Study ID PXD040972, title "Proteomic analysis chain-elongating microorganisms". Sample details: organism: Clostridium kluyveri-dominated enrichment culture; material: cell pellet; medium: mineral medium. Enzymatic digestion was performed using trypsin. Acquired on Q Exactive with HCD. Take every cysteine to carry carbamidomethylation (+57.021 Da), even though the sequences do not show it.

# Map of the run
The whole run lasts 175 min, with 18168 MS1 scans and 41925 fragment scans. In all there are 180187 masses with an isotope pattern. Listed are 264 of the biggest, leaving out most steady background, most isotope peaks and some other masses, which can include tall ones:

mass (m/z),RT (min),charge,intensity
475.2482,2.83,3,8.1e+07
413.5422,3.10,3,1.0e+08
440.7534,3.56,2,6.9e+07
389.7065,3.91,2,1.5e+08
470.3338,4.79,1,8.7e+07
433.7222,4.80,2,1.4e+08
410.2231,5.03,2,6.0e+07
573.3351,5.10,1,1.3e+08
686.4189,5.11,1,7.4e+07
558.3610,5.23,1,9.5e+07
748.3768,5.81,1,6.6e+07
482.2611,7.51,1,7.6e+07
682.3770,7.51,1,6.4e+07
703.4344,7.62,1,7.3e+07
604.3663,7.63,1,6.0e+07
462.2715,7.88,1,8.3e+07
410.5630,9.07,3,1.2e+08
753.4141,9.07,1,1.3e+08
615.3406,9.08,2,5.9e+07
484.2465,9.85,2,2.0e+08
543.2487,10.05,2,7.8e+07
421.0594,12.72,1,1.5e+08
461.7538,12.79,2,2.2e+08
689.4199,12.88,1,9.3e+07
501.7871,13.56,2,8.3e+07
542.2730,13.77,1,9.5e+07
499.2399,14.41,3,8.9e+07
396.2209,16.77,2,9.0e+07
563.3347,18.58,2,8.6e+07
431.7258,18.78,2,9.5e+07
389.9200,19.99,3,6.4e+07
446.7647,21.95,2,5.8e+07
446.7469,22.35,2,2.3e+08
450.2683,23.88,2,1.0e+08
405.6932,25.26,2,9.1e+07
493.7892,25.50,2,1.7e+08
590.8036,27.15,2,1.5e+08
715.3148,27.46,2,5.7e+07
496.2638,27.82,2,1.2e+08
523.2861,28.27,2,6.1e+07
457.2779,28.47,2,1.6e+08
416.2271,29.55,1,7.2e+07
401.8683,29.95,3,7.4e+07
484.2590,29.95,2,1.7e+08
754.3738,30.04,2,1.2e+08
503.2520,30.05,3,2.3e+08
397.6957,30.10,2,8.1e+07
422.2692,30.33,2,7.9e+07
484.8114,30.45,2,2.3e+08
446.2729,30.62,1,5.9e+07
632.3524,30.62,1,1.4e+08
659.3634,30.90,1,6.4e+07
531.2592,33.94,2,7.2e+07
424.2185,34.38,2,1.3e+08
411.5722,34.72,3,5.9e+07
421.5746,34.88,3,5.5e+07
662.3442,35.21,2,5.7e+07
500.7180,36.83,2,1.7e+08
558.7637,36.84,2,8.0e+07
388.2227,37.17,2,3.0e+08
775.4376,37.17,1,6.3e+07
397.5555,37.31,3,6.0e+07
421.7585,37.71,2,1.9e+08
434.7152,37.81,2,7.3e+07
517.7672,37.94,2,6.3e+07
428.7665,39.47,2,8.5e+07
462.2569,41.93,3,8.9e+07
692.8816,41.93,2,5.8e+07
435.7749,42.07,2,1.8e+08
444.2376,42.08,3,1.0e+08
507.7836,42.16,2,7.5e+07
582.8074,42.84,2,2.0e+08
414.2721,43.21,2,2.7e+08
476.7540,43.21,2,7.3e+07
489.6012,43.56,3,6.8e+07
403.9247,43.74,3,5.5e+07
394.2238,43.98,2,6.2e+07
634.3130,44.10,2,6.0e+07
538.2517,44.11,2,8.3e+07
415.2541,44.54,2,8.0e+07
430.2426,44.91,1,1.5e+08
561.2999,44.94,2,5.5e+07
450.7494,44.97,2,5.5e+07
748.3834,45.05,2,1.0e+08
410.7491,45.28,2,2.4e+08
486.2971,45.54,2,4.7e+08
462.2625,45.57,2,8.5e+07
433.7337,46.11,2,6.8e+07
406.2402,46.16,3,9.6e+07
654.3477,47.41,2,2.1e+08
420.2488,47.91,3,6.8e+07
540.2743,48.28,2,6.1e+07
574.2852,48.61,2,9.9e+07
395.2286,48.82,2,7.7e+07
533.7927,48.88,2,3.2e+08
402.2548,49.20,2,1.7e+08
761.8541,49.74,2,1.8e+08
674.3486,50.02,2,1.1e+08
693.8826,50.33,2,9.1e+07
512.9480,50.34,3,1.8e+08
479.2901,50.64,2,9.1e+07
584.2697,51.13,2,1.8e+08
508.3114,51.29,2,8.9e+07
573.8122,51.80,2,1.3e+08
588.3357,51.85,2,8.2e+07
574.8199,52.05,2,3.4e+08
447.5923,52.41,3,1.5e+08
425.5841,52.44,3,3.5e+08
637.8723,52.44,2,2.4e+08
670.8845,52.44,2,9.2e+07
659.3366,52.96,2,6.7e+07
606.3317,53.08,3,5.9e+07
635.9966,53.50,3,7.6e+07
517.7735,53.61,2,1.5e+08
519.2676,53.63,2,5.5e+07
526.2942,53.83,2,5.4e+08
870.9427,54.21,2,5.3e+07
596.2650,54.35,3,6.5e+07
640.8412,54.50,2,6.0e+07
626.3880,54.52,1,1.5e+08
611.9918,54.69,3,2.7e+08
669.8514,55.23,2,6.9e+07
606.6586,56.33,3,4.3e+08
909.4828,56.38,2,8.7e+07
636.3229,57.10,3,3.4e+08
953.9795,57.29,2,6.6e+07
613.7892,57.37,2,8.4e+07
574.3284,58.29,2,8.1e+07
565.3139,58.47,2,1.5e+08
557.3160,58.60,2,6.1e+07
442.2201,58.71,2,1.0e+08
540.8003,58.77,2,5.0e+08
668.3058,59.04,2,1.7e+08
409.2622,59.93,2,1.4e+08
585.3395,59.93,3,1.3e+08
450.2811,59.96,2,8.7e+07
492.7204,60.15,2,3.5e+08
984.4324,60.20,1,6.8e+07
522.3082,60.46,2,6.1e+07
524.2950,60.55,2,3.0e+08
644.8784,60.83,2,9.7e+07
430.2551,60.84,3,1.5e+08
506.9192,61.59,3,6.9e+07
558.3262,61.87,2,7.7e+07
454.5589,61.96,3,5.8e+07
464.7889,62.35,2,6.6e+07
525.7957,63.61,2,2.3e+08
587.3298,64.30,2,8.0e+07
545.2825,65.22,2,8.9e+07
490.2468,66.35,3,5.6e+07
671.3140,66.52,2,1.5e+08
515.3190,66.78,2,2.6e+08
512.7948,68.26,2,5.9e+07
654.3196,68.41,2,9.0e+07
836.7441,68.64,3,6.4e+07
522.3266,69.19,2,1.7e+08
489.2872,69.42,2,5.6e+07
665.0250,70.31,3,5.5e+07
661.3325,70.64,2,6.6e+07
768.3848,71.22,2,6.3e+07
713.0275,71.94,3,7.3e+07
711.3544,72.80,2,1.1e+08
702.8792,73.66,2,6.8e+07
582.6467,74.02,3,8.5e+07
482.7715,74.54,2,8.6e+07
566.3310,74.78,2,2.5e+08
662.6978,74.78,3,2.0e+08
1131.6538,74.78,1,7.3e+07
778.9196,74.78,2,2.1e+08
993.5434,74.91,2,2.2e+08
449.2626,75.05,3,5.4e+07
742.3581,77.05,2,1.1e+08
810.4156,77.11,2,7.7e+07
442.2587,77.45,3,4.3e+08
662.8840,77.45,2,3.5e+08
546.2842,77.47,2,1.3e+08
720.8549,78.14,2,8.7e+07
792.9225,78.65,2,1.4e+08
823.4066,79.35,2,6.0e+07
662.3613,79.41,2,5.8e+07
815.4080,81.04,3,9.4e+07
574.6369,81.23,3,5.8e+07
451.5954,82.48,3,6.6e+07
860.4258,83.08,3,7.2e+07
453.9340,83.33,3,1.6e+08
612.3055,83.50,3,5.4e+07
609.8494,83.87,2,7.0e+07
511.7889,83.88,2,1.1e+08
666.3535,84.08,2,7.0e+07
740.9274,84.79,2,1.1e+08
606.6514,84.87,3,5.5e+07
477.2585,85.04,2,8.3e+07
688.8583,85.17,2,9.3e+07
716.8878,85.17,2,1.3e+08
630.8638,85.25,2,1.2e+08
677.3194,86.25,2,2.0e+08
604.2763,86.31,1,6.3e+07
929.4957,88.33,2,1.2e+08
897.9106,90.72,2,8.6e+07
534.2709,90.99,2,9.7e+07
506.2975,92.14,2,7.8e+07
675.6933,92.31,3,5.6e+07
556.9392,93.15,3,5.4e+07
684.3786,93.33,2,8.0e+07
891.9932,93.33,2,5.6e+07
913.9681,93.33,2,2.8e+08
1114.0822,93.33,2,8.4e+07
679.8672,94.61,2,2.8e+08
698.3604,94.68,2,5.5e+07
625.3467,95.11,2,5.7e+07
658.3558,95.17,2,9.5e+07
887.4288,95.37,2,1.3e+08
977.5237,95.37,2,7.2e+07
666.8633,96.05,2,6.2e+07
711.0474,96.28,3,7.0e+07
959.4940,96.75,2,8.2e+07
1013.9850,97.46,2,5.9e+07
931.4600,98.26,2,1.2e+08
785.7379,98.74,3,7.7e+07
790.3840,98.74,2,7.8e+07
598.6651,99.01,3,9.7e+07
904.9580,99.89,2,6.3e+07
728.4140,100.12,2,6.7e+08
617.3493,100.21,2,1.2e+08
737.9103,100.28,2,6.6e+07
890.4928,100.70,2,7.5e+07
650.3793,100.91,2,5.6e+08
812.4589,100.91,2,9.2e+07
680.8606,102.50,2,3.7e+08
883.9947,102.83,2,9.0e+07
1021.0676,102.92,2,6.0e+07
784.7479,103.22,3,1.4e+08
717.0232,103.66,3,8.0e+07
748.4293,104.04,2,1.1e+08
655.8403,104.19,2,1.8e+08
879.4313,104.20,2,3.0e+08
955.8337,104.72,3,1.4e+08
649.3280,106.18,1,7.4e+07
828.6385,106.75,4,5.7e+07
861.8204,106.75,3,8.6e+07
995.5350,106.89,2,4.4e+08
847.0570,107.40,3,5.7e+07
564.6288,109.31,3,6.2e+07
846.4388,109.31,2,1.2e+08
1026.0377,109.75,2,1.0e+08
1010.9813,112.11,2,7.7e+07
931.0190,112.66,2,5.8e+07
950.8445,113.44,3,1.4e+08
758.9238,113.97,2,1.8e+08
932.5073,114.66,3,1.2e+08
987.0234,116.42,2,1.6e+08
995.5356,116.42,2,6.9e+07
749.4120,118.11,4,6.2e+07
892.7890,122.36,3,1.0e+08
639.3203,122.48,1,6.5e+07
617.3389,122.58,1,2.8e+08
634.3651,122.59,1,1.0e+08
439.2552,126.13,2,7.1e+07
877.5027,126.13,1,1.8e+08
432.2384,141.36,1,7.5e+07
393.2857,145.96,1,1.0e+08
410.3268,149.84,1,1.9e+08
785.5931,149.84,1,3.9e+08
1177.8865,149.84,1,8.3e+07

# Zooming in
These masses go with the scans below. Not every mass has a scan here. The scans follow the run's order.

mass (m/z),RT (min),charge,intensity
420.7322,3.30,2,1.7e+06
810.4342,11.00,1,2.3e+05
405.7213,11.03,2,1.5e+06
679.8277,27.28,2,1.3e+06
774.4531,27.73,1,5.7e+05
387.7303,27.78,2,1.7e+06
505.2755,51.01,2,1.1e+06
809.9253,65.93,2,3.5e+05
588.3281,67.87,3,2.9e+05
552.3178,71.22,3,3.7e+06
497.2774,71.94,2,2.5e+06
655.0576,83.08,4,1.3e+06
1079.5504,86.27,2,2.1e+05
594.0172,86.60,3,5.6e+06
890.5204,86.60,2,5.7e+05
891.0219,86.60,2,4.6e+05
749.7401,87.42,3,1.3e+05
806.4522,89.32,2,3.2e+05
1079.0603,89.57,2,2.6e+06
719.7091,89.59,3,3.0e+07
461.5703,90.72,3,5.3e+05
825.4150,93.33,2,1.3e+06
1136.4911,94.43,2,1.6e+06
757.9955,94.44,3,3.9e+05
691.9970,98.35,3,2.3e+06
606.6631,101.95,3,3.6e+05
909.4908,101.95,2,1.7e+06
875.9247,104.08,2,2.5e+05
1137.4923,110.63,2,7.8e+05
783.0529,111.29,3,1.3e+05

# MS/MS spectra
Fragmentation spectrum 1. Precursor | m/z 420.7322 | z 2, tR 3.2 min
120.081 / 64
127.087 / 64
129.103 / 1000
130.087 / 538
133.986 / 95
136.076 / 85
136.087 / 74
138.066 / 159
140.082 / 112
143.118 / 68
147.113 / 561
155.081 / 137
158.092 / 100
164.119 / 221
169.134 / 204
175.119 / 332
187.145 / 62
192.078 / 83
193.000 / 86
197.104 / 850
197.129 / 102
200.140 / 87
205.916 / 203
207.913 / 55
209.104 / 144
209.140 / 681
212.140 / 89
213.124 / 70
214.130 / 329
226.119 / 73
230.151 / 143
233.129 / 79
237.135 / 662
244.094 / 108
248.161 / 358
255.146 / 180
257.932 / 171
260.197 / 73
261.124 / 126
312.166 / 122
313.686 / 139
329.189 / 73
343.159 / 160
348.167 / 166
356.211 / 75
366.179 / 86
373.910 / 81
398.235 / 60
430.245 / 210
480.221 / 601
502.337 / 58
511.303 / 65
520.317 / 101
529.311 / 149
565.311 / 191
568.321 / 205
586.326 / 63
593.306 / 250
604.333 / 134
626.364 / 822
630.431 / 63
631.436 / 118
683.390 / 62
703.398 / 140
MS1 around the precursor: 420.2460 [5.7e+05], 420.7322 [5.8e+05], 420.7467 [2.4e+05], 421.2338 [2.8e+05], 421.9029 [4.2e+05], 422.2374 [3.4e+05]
Fragment ions: 129.10 y1-18 | 130.09 y1-17 | 147.11 y1 | 209.14 a2 | 230.15 y2-18 | 237.14 b2 | 248.16 y2 | 343.16 internal VEN | 348.17 b3-18 | 366.18 b3 | 480.22 b4 | 565.31 a5 | 586.33 y5-18 | 593.31 b5 | 604.33 y5 | 703.40 y6
Leading candidate: HVENITK (99%)

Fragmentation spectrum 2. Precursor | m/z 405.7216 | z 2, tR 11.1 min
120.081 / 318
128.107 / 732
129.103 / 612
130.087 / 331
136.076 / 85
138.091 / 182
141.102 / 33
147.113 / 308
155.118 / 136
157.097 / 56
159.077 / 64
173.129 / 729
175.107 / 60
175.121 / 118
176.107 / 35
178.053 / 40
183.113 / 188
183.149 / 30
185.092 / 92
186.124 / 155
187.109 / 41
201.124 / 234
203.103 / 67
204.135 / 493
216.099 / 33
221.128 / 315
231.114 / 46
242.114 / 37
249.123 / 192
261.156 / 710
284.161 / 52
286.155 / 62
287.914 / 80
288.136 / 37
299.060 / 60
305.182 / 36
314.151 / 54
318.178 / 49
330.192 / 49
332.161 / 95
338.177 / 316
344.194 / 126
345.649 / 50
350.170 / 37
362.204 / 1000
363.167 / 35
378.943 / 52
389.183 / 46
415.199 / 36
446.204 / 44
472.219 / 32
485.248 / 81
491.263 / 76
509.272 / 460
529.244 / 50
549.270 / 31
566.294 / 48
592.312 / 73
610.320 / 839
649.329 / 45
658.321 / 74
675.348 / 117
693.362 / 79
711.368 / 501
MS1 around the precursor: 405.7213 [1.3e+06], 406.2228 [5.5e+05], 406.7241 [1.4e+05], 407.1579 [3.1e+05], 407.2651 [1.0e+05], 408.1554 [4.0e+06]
Fragment ions: 120.08 F immonium | 129.10 y1-18 | 130.09 y1-17 | 147.11 y1 | 159.08 internal TG | 173.13 a2 | 175.11 internal TT-28 | 183.11 b2-18 | 185.09 internal TT-18 | 186.12 y2-18 | 187.11 y2-17 | 201.12 b2 | 203.10 internal TT | 204.14 y2 | 216.10 internal TGG | 221.13 internal TF-28 | 231.11 internal TF-18 | 249.12 internal TF | 261.16 y3 | 284.16 b3-18 | 332.16 internal TTF-18 | 344.19 y4-18 | 350.17 internal TTF | 362.20 y4 | 363.17 internal FTGG | 491.26 y5-18 | 509.27 y5 | 592.31 y6-18 | 610.32 y6 | 693.36 y7-18 | 711.37 y7
Leading candidate: VTTFTGGK (99%)

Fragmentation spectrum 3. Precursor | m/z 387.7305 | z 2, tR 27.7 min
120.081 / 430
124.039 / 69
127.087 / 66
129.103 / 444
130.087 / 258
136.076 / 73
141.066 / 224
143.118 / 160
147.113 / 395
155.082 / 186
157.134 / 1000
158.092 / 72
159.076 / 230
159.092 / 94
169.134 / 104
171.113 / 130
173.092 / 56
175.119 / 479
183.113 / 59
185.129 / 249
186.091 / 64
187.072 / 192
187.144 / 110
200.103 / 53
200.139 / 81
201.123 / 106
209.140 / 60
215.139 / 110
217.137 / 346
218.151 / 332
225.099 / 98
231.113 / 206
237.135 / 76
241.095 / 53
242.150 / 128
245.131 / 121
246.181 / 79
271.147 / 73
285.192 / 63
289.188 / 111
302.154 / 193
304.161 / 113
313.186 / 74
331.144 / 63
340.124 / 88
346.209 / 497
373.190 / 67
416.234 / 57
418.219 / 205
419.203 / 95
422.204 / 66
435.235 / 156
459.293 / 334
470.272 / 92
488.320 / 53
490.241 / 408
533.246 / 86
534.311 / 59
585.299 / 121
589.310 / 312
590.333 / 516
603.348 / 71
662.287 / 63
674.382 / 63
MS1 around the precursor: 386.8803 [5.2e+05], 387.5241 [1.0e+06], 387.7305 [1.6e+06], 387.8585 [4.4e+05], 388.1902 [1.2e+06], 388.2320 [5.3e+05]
Fragment ions: 129.10 y1-18 | 130.09 y1-17 | 147.11 y1 | 157.13 a2 | 185.13 b2 | 200.10 internal GAA | 200.14 y2-18 | 201.12 y2-17 | 218.15 y2 | 242.15 internal IGA | 289.19 y3 | 302.15 internal MIG | 313.19 internal IGAA | 346.21 y4 | 373.19 internal MIGA | 459.29 y5 | 590.33 y6
Leading candidate: ALMIGAAK (99%)

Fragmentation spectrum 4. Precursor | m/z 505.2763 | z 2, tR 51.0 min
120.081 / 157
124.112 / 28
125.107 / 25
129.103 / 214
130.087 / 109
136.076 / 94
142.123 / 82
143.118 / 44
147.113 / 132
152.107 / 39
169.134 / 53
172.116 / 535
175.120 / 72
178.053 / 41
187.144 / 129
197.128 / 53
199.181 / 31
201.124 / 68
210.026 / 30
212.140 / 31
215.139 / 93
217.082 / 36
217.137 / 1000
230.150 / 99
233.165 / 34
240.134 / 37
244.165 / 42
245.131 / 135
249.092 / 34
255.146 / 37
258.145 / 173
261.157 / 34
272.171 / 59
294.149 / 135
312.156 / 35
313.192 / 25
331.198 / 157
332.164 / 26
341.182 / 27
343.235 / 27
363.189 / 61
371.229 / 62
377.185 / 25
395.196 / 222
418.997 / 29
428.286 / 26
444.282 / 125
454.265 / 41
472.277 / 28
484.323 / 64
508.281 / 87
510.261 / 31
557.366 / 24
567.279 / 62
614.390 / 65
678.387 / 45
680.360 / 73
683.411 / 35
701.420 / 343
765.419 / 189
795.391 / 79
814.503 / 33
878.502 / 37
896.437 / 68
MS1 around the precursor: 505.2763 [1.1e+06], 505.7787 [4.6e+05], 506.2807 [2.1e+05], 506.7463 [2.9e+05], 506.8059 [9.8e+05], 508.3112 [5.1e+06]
Fragment ions: 129.10 y1-18 | 130.09 y1-17 | 147.11 y1 | 217.14 a2 | 230.15 y2-64 | 240.13 internal LSG-18 | 245.13 b2 | 258.15 internal LSG | 294.15 y2 | 331.20 y3-64 | 332.16 b3 | 371.23 internal LSGI | 377.19 y3-18 | 395.20 y3 | 444.28 y4-64 | 508.28 y4 | 557.37 y5-64 | 614.39 y6-64 | 678.39 y6 | 701.42 y7-64 | 765.42 y7 | 814.50 y8-64 | 878.50 y8
Leading candidate: MLSGIITM[Oxidation]K (99%)

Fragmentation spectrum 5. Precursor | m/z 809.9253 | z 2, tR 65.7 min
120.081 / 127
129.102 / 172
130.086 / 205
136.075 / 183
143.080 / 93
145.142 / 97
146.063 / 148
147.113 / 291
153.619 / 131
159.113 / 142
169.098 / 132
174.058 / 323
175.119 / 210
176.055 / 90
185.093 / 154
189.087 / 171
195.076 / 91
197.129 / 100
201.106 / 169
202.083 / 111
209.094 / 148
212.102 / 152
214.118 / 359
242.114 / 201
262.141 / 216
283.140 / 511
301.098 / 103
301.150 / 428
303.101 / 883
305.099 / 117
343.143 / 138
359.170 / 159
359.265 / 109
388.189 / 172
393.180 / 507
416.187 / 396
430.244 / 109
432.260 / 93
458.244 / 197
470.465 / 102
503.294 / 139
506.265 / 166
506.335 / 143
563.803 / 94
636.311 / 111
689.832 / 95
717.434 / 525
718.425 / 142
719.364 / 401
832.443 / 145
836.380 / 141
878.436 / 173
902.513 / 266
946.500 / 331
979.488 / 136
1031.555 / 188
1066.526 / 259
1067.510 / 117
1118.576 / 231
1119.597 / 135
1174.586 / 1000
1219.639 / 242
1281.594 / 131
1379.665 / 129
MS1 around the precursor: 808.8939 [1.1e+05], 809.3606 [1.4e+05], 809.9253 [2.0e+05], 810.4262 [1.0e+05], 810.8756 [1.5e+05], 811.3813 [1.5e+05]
Fragment ions: 120.08 F immonium | 129.10 y1-18 | 130.09 y1-17 | 147.11 y1 | 214.12 b2 | 283.14 b3-18 | 301.15 b3 | 359.17 internal PNF | 359.27 y3 | 458.24 internal PNFV | 506.34 y4 | 717.43 y6 | 902.51 y8 | 1031.56 y9 | 1118.58 y10 | 1219.64 y11
Leading candidate: VNSVTSEGQPNFVIK (99%)

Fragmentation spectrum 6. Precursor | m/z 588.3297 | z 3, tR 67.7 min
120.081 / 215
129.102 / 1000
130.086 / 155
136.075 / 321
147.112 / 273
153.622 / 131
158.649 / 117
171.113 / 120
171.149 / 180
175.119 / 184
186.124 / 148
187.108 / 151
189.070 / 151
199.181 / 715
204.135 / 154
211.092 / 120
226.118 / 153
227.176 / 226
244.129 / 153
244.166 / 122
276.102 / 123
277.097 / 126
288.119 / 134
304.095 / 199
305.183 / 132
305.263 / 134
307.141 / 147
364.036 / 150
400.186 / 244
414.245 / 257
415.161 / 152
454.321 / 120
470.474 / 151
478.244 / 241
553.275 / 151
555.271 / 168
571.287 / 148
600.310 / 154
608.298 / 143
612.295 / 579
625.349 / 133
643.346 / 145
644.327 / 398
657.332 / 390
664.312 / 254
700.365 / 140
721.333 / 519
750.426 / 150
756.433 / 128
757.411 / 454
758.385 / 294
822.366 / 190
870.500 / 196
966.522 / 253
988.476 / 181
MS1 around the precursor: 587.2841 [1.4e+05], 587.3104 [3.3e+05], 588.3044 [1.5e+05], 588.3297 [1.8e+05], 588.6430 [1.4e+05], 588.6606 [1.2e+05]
Fragment ions: 129.10 y1-18 | 130.09 y1-17 | 136.08 Y immonium | 147.11 y1 | 199.18 a2 | 226.12 internal VGS-18 | 227.18 b2 | 244.13 internal VGS | 305.18 y3 | 555.27 y5 | 612.30 y6 | 966.52 y10
Leading candidate: LINNN[Deamidated]KVVGVVGSYASK (25%); else LINN[Deamidated]NKVVGVVGSYASK (20%); else LIN[Deamidated]NNKVVGVVGSYASK (20%); else LINNNKVVGVVGSYASK as its M+1 isotope (5%); else other (30%)

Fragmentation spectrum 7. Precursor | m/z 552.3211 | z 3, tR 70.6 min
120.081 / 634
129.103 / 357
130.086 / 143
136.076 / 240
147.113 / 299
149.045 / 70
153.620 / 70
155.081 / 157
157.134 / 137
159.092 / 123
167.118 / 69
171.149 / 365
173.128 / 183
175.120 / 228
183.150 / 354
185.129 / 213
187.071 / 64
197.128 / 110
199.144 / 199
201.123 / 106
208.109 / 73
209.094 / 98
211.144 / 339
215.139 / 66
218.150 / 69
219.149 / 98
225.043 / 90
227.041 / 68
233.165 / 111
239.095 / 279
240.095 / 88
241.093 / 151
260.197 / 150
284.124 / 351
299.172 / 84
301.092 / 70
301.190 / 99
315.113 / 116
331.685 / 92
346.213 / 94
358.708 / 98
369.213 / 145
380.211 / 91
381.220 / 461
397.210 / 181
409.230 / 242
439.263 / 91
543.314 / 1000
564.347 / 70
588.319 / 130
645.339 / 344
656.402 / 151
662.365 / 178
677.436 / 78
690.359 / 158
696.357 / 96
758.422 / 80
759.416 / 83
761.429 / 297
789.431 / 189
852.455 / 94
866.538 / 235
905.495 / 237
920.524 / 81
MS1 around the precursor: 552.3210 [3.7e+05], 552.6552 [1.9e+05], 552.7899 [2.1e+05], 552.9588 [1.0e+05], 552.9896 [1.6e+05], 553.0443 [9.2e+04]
Fragment ions: 120.08 F immonium | 129.10 y1-18 | 130.09 y1-17 | 147.11 y1 | 260.20 y2 | 284.12 internal PGE | 397.21 internal IPGE | 543.31 y5 | 656.40 y6 | 662.37 a5 | 690.36 b5 | 761.43 a6 | 789.43 b6 | 866.54 y8
Leading candidate: RKEEFVPLIPGEIK (90%)

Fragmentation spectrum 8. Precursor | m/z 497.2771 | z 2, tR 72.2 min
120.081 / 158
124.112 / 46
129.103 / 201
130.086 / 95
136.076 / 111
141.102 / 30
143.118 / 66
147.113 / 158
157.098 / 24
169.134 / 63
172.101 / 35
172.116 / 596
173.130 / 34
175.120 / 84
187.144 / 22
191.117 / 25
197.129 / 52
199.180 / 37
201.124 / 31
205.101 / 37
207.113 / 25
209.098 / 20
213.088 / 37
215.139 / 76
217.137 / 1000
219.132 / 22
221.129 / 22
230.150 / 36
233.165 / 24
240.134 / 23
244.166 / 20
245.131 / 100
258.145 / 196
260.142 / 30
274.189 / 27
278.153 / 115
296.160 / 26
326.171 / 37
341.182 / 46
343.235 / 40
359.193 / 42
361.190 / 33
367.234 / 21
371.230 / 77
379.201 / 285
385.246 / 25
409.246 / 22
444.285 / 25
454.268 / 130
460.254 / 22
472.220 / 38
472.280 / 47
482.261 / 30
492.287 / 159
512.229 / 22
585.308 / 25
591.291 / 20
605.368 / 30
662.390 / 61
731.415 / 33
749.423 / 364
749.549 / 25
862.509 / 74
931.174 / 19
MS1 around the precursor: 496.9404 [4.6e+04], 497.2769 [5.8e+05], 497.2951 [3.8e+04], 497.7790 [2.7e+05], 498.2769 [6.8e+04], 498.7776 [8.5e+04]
Compared with scan 4, this peptide measures about 16.00 Da lighter. The peaks in common include that scan's b2 and y1. Shifted by that mass: scan 4's y2 to 278.15, y3 to 379.20, y4 to 492.29, y6 to 662.39, y7 to 749.42.
Fragment ions: 129.10 y1-18 | 130.09 y1-17 | 147.11 y1 | 173.13 internal LS-28 | 187.14 internal IT-28 | 197.13 internal IT-18 | 201.12 internal LS | 215.14 internal IT | 217.14 a2 | 240.13 internal LSG-18 | 245.13 b2 | 258.15 internal LSG | 260.14 y2-18 | 278.15 y2 | 361.19 y3-18 | 371.23 internal LSGI | 379.20 y3 | 385.25 internal GIIT | 492.29 y4 | 605.37 y5 | 662.39 y6 | 731.42 y7-18 | 749.42 y7 | 862.51 y8
Leading candidate: MLSGIITMK (99%)

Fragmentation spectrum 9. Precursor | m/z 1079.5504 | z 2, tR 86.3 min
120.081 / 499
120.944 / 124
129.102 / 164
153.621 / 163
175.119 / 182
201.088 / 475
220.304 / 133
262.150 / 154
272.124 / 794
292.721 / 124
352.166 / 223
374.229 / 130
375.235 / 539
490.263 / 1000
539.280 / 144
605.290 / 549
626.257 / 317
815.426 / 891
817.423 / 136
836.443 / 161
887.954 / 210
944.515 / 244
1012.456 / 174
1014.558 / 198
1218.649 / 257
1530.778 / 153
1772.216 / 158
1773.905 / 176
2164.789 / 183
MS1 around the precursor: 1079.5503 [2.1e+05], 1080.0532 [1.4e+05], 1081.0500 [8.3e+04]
Fragment ions: 120.08 F immonium | 175.12 y1 | 201.09 b2 | 262.15 y2 | 272.12 b3 | 375.24 y3 | 490.26 y4 | 539.28 b6 | 605.29 y5 | 815.43 y7 | 1014.56 y9 | 1218.65 y11 | 1773.91 y16
Leading candidate: AEAIGPICQGFAKPIN[Deamidated]DLSR (99%)

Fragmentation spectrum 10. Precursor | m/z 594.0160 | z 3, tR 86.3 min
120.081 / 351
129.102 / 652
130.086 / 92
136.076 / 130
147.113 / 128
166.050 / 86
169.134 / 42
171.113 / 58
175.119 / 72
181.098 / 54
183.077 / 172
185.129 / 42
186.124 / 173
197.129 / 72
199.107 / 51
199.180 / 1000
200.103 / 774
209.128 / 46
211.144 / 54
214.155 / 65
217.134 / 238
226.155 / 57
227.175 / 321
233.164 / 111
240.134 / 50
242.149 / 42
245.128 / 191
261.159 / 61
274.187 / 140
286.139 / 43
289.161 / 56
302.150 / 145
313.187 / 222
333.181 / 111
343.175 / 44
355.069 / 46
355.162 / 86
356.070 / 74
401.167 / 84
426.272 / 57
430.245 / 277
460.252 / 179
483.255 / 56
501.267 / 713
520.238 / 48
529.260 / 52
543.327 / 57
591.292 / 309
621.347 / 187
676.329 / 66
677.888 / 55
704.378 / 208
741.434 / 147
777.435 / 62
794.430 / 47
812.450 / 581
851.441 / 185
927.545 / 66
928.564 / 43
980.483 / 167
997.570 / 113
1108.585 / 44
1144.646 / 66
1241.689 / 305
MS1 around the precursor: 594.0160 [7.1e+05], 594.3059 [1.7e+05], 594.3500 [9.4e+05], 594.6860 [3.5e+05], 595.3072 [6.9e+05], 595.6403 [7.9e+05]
Fragment ions: 120.08 F immonium | 129.10 y1-18 | 130.09 y1-17 | 147.11 y1 | 171.11 internal PT-28 | 181.10 internal PT-18 | 185.13 internal IA | 186.12 internal GK | 199.11 internal PT | 199.18 a2 | 200.10 internal AQ | 211.14 internal LP | 214.16 internal QL-28 | 217.13 internal PF-28 | 226.16 internal KP | 227.18 b2 | 242.15 internal QL | 245.13 internal PF | 302.15 internal PFG | 313.19 internal IAQ | 333.18 y3 | 355.16 internal PAGE | 426.27 b4 | 430.25 internal PFGK | 483.26 y5-18 | 501.27 y5 | 621.35 y12(2+) | 677.89 y13(2+) | 777.44 y15(2+) | 794.43 y8-18 | 812.45 y8 | 997.57 y10 | 1144.65 y11 | 1241.69 y12
Leading candidate: LIAQLPFGKPTIPAGEK (99%)

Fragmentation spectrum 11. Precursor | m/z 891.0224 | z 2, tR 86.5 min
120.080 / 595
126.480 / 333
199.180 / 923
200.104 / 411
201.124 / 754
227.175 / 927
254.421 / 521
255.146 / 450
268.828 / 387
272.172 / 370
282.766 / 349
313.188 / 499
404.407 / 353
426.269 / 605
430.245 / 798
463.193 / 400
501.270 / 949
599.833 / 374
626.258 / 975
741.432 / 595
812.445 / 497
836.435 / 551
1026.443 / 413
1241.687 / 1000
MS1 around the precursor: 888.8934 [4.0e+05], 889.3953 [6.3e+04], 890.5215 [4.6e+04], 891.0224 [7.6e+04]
Fragment ions: 120.08 F immonium | 199.18 a2 | 227.18 b2 | 313.19 internal IAQ | 426.27 b4 | 430.25 internal PFGK | 501.27 y5 | 812.45 y8 | 1241.69 y12
Leading candidate: LIAQLPFGKPTIPAGEK as its M+1 isotope (90%)

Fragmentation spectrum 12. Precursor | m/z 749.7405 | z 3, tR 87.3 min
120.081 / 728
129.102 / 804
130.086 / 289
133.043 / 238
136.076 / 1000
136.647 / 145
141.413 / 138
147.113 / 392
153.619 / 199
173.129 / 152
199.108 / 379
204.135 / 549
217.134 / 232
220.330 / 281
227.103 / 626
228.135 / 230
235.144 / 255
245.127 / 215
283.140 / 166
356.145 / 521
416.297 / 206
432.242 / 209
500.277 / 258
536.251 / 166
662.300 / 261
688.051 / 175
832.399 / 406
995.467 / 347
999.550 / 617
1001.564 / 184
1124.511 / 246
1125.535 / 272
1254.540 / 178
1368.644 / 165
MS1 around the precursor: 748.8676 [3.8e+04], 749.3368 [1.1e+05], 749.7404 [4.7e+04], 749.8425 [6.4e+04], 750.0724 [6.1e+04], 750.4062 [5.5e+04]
Fragment ions: none
Leading candidate: none found

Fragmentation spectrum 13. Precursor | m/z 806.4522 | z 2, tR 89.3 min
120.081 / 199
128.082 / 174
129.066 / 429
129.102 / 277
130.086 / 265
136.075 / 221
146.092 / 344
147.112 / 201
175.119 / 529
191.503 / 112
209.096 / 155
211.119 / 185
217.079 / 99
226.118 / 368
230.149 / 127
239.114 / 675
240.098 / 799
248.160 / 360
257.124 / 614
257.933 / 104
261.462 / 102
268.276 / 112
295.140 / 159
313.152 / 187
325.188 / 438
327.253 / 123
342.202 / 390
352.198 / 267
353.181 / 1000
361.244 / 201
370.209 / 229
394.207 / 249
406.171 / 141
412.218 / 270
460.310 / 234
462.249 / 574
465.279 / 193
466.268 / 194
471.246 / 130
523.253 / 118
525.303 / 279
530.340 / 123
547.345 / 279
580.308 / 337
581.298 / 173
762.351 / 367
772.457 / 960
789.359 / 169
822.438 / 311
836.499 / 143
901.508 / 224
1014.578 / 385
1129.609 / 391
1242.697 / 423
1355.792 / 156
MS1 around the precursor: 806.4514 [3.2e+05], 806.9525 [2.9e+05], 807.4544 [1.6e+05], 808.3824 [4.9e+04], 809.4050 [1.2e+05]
Fragment ions: 129.10 y1-18 | 130.09 y1-17 | 147.11 y1 | 226.12 internal PQ | 230.15 y2-18 | 239.11 b2-18 | 240.10 b2-17 | 248.16 y2 | 257.12 b2 | 295.14 internal PQS-18 | 313.15 internal PQS | 342.20 internal ILD | 352.20 b3-18 | 353.18 b3-17 | 361.24 y3 | 370.21 b3 | 412.22 internal PQSV | 460.31 y4 | 465.28 b4-18 | 466.27 b4-17 | 471.25 internal LDIE | 525.30 internal PQSVI | 547.35 y5 | 580.31 b5-18 | 581.30 b5-17 | 772.46 y7 | 822.44 b7-18 | 901.51 y8 | 1014.58 y9 | 1129.61 y10 | 1242.70 y11 | 1355.79 y12
Leading candidate: QQILDIEPQSVITK (99%)

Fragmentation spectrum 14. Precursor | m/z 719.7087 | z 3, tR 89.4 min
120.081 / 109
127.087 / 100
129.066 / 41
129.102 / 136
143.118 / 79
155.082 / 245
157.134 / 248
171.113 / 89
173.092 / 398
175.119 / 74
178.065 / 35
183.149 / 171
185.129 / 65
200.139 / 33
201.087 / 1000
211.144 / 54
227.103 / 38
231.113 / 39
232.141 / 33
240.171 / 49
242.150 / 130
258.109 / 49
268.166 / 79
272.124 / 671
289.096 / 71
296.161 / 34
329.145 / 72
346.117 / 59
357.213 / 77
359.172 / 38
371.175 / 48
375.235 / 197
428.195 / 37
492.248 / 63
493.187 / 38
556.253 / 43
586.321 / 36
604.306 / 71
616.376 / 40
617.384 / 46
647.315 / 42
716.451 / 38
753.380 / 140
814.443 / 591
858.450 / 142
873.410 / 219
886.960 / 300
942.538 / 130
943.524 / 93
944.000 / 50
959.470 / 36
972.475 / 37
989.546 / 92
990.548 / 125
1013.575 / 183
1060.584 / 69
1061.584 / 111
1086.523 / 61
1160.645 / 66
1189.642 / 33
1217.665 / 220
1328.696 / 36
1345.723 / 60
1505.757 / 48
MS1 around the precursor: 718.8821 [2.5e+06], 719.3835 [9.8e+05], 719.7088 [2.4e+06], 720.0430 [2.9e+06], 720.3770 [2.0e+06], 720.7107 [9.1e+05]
Compared with scan 9, the neutral mass is about 0.98 Da lighter. The peaks in common include that scan's b2, b3, y1 and y3. Moved by the same mass: that scan's y5 to 604.31, y7 to 814.44, y9 to 1013.58, y11 to 1217.67.
Fragment ions: 120.08 F immonium | 127.09 internal GP-28 | 143.12 internal IG-28 | 155.08 internal GP | 157.13 internal AI-28 | 171.11 internal IG | 173.09 a2 | 175.12 y1 | 183.15 internal PI-28 | 185.13 internal AI | 200.14 internal AK | 201.09 b2 | 211.14 internal PI | 242.15 internal AIG | 268.17 internal IGP | 272.12 b3 | 289.10 internal CQ | 346.12 internal CQG | 371.18 internal PIC | 375.24 y3 | 428.20 internal GPIC | 493.19 internal CQGF | 556.25 internal PICQG | 604.31 y5 | 753.38 y13(2+) | 814.44 y7 | 858.45 y15(2+) | 886.96 y16(2+) | 942.54 y8 | 1013.58 y9 | 1160.65 y10 | 1217.67 y11 | 1328.70 y12-17 | 1345.72 y12 | 1505.76 y13
Leading candidate: AEAIGPICQGFAKPINDLSR (99%)

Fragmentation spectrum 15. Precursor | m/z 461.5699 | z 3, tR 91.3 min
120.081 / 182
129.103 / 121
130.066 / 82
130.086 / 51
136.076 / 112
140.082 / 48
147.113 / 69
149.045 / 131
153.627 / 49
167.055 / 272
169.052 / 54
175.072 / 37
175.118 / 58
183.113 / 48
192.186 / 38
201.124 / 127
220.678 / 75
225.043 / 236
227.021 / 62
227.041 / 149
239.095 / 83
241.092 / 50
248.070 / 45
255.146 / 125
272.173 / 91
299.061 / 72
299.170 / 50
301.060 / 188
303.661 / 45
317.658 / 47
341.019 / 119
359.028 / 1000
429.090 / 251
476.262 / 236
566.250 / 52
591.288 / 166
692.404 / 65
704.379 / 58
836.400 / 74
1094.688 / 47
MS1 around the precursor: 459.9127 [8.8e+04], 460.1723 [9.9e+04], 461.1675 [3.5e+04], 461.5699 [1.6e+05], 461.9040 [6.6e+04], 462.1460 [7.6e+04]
Fragment ions: 120.08 F immonium | 175.12 y1 | 255.15 y2-17 | 272.17 y2 | 476.26 y4 | 566.25 b5 | 591.29 y5 | 704.38 y6
Leading candidate: GQHGWLLDGFPR (98%)

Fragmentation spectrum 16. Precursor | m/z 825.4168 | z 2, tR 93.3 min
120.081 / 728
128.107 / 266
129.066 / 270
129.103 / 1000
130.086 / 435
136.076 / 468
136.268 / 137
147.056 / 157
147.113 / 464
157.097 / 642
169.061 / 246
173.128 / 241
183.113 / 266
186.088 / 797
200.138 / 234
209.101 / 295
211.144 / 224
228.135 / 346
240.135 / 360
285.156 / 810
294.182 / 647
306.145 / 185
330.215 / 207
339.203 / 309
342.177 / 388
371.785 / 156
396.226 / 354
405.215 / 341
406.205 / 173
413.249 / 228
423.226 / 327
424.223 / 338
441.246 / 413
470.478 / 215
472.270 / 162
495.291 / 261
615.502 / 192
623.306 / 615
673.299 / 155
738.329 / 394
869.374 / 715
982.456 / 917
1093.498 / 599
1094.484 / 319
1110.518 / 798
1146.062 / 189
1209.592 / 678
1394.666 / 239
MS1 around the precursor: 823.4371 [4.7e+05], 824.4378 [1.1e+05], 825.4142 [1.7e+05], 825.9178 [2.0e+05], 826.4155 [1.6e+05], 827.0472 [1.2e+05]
Fragment ions: 120.08 F immonium | 129.10 a2 | 130.09 y1-17 | 147.11 y1 | 157.10 b2 | 186.09 internal GQ | 200.14 internal QV-28 | 228.14 internal QV | 285.16 internal VGQ | 294.18 y2 | 342.18 internal GVGQ | 405.22 y3-18 | 413.25 a5 | 423.23 y3 | 424.22 b5-17 | 441.25 b5 | 623.31 y5 | 738.33 y6 | 869.37 y7 | 982.46 y8 | 1093.50 y9-17 | 1110.52 y9 | 1209.59 y10 | 1394.67 y12
Leading candidate: VGVGQVQIMDAEEFK (99%)

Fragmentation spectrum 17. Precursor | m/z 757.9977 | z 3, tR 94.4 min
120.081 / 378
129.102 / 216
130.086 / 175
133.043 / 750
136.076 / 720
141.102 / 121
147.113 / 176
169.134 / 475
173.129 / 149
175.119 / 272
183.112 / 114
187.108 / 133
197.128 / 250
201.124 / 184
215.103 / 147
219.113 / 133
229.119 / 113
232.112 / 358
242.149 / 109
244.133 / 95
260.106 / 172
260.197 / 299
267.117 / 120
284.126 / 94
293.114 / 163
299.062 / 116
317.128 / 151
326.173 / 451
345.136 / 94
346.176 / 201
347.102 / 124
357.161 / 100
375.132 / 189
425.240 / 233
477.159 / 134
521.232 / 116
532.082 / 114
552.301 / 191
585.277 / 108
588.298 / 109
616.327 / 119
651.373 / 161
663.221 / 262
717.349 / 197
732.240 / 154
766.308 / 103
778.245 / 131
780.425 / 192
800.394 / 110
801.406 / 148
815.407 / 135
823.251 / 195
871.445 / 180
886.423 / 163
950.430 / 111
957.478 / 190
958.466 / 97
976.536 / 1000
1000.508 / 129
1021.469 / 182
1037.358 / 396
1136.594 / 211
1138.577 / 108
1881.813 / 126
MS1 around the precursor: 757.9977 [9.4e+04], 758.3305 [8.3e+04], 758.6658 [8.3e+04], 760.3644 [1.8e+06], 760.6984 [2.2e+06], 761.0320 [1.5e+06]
Fragment ions: 129.10 y1-18 | 130.09 y1-17 | 133.04 a1 | 136.08 Y immonium | 147.11 y1 | 169.13 internal PV-28 | 187.11 internal VD-28 | 197.13 internal PV | 201.12 internal VE-28 | 215.10 internal VD | 229.12 internal VE | 232.11 a2 | 260.11 b2 | 260.20 y2 | 293.11 internal YE | 317.13 b3 | 326.17 internal PVE | 347.10 internal CGE | 357.16 internal VCP | 375.13 internal CVD | 425.24 internal PVEV | 477.16 b4 | 552.30 y4 | 651.37 y5 | 663.22 b6 | 717.35 internal PVEVYE | 780.43 y6 | 823.25 b7 | 976.54 y8 | 1037.36 b9
Leading candidate: CVGCGECVDVCPVEVYEIK (99%)

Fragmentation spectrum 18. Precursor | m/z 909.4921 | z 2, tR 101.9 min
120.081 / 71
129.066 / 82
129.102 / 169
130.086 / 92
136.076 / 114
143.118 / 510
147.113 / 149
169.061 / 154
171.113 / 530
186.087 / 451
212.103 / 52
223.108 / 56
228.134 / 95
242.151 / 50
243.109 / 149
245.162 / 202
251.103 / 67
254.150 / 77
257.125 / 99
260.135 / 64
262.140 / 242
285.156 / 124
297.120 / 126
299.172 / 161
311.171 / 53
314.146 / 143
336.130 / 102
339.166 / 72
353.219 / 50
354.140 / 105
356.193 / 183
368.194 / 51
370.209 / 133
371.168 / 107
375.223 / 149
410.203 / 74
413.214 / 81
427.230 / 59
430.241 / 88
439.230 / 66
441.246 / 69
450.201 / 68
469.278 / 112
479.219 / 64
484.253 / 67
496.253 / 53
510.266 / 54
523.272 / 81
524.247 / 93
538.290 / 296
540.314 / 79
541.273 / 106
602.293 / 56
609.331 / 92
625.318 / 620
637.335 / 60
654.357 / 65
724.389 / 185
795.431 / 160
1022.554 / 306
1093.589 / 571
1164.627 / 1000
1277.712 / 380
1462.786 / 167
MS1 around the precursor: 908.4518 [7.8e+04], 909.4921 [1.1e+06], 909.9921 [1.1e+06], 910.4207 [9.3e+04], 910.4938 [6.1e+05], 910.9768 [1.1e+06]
Fragment ions: 129.10 y1-18 | 130.09 y1-17 | 136.08 Y immonium | 143.12 a2 | 147.11 y1 | 171.11 b2 | 186.09 internal GQ | 223.11 internal SY-28 | 228.13 b3 | 242.15 internal QI | 243.11 internal GQG | 251.10 internal SY | 262.14 y2 | 285.16 internal VGQ | 299.17 internal GQI | 314.15 internal QGQ | 339.17 b4-17 | 356.19 b4 | 370.21 internal GQIA | 371.17 internal GQGQ | 375.22 y3 | 413.21 b5 | 427.23 internal QGQI | 524.25 b6-17 | 538.29 y4 | 541.27 b6 | 625.32 y5 | 637.34 b7-17 | 654.36 b7 | 724.39 y6 | 795.43 y7 | 1022.55 y9 | 1093.59 y10 | 1164.63 y11 | 1277.71 y12 | 1462.79 y14
Leading candidate: AVGQGQIAALNAVSYLDK (99%)

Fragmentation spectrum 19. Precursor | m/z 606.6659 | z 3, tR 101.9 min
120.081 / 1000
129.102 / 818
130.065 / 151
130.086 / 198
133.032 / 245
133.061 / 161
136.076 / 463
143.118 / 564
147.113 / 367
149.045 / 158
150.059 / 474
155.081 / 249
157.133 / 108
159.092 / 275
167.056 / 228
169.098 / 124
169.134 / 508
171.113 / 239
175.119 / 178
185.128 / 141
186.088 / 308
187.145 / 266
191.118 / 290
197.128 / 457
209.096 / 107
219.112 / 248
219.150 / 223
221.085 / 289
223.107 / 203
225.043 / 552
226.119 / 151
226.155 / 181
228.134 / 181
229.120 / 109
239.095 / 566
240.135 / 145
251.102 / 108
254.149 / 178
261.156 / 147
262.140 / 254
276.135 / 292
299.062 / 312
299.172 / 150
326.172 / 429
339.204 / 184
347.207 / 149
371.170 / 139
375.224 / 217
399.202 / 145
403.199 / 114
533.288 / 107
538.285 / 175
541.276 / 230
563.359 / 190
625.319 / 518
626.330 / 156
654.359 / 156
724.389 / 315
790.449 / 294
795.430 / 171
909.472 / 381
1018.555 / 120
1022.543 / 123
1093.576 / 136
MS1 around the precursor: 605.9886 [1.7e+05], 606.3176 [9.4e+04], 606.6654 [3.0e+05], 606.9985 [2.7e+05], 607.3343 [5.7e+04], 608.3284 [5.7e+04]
The same neutral mass as scan 18, in a different charge state and at about the same time. Shared peaks include scan 18's y2, y3, y4, y5, y6, y7, y9 and y10.
Fragment ions: 129.10 y1-18 | 130.09 y1-17 | 136.08 Y immonium | 143.12 a2 | 147.11 y1 | 171.11 b2 | 228.13 b3 | 262.14 y2 | 299.17 internal GQI | 371.17 internal GQGQ | 375.22 y3 | 538.29 y4 | 541.28 b6 | 625.32 y5 | 654.36 b7 | 724.39 y6 | 795.43 y7 | 909.47 y8 | 1022.54 y9 | 1093.58 y10
Leading candidate: AVGQGQIAALNAVSYLDK (99%)

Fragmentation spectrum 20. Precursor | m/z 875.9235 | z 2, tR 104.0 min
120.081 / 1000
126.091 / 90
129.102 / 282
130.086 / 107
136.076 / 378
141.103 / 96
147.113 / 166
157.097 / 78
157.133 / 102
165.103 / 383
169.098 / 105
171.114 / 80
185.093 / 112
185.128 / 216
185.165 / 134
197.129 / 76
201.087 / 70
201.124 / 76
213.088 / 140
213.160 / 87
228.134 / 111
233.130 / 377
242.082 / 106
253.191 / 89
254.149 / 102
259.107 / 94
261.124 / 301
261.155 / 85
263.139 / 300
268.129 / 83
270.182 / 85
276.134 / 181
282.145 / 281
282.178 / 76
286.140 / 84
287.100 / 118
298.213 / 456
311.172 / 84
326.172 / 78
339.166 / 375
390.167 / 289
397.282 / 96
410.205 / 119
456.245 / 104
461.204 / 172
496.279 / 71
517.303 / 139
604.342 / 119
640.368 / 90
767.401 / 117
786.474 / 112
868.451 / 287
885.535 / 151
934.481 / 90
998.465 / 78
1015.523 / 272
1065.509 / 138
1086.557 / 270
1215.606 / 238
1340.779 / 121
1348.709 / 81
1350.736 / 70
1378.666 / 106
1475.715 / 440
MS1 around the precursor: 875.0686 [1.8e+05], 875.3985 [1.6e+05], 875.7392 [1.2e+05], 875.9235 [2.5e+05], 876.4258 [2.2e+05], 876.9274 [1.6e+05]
Fragment ions: 120.08 F immonium | 136.08 Y immonium | 259.11 b2-17 | 276.13 b2 | 390.17 internal PYE | 461.20 internal PYEA | 604.34 y6 | 767.40 y7 | 868.45 y8 | 1015.52 y9 | 1086.56 y10 | 1215.61 y11 | 1378.67 y12 | 1475.72 y13
Leading candidate: FQPYEAFTYSAASLR (99%)

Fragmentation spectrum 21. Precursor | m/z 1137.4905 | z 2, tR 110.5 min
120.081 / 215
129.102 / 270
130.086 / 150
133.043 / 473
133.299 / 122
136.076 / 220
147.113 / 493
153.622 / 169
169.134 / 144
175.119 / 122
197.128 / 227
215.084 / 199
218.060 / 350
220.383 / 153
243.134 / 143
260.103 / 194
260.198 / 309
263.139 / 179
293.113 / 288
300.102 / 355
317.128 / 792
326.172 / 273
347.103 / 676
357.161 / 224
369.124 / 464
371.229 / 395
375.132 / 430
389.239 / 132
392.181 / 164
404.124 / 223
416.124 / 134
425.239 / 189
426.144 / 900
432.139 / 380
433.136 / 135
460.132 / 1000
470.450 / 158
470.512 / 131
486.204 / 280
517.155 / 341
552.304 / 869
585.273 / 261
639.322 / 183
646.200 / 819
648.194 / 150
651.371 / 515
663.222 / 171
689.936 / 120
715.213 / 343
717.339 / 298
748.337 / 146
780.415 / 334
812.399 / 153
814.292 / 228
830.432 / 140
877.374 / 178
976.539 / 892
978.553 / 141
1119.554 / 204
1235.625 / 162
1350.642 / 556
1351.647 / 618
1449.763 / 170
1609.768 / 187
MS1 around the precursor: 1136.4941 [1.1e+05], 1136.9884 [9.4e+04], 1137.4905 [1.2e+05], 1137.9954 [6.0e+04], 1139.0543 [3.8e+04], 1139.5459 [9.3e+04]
Fragment ions: 129.10 y1-18 | 130.09 y1-17 | 133.04 a1 | 136.08 Y immonium | 147.11 y1 | 260.10 b2 | 260.20 y2 | 317.13 b3 | 326.17 internal PVE | 347.10 internal CGE | 357.16 internal VCP | 371.23 y3-18 | 375.13 internal CVD | 389.24 y3 | 392.18 internal EVY | 404.12 internal GCGE | 425.24 internal PVEV | 486.20 internal CPVE | 552.30 y4 | 651.37 y5 | 663.22 b6 | 780.42 y6 | 976.54 y8 | 1119.55 y9-17 | 1235.63 y10 | 1350.64 y11 | 1351.65 y11+i | 1609.77 y13
Leading candidate: CVGCGECVDVCPVEVYEIK as its M+2 isotope (99%)

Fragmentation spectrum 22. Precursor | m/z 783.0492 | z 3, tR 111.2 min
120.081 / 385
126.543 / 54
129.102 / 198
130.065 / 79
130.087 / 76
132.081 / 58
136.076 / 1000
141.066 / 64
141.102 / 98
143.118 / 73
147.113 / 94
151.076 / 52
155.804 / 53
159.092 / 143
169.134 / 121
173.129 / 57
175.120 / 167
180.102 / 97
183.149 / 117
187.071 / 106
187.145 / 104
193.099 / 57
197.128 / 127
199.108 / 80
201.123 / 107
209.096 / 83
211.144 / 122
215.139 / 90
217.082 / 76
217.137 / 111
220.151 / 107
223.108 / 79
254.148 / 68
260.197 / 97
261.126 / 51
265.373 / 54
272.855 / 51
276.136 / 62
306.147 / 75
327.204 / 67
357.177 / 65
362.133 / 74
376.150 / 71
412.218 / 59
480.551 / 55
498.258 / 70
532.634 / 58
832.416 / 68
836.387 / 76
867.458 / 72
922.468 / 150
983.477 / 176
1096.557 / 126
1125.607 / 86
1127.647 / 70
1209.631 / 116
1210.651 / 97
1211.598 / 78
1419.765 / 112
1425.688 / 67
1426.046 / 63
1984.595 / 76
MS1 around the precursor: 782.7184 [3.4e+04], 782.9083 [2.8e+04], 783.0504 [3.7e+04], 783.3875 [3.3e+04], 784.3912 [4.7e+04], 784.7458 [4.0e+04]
Fragment ions: 136.08 Y immonium | 159.09 W immonium | 175.12 y1 | 187.07 b2 | 357.18 internal LNE | 498.26 y3 | 983.48 y7 | 1096.56 y8 | 1209.63 y9 | 1419.77 y11
Leading candidate: ADYSEIM[Oxidation]TPIILNEELWHR as its M+1 isotope (85%); else other (15%)

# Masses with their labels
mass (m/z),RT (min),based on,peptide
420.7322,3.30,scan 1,HVENITK
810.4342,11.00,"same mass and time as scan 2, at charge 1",VTTFTGGK
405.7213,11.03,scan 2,VTTFTGGK
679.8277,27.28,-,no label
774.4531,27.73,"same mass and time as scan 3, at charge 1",ALMIGAAK
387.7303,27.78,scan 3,ALMIGAAK
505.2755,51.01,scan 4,MLSGIITM[Oxidation]K
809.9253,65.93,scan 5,VNSVTSEGQPNFVIK
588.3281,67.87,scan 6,LINNN[Deamidated]KVVGVVGSYASK (only a guess)
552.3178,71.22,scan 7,RKEEFVPLIPGEIK
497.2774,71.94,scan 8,MLSGIITMK
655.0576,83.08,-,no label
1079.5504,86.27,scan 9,AEAIGPICQGFAKPIN[Deamidated]DLSR
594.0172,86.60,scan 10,LIAQLPFGKPTIPAGEK
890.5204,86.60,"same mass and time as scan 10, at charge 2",LIAQLPFGKPTIPAGEK
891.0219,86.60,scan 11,LIAQLPFGKPTIPAGEK as its M+1 isotope
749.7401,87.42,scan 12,no label
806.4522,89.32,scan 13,QQILDIEPQSVITK
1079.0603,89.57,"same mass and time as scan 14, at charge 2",AEAIGPICQGFAKPINDLSR
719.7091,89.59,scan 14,AEAIGPICQGFAKPINDLSR
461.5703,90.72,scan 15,GQHGWLLDGFPR
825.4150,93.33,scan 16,VGVGQVQIMDAEEFK
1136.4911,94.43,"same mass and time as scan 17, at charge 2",CVGCGECVDVCPVEVYEIK
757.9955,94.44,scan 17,CVGCGECVDVCPVEVYEIK
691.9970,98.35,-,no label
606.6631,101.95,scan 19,AVGQGQIAALNAVSYLDK
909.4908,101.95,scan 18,AVGQGQIAALNAVSYLDK
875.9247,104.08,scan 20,FQPYEAFTYSAASLR
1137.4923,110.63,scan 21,CVGCGECVDVCPVEVYEIK as its M+2 isotope
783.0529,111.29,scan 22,ADYSEIM[Oxidation]TPIILNEELWHR as its M+1 isotope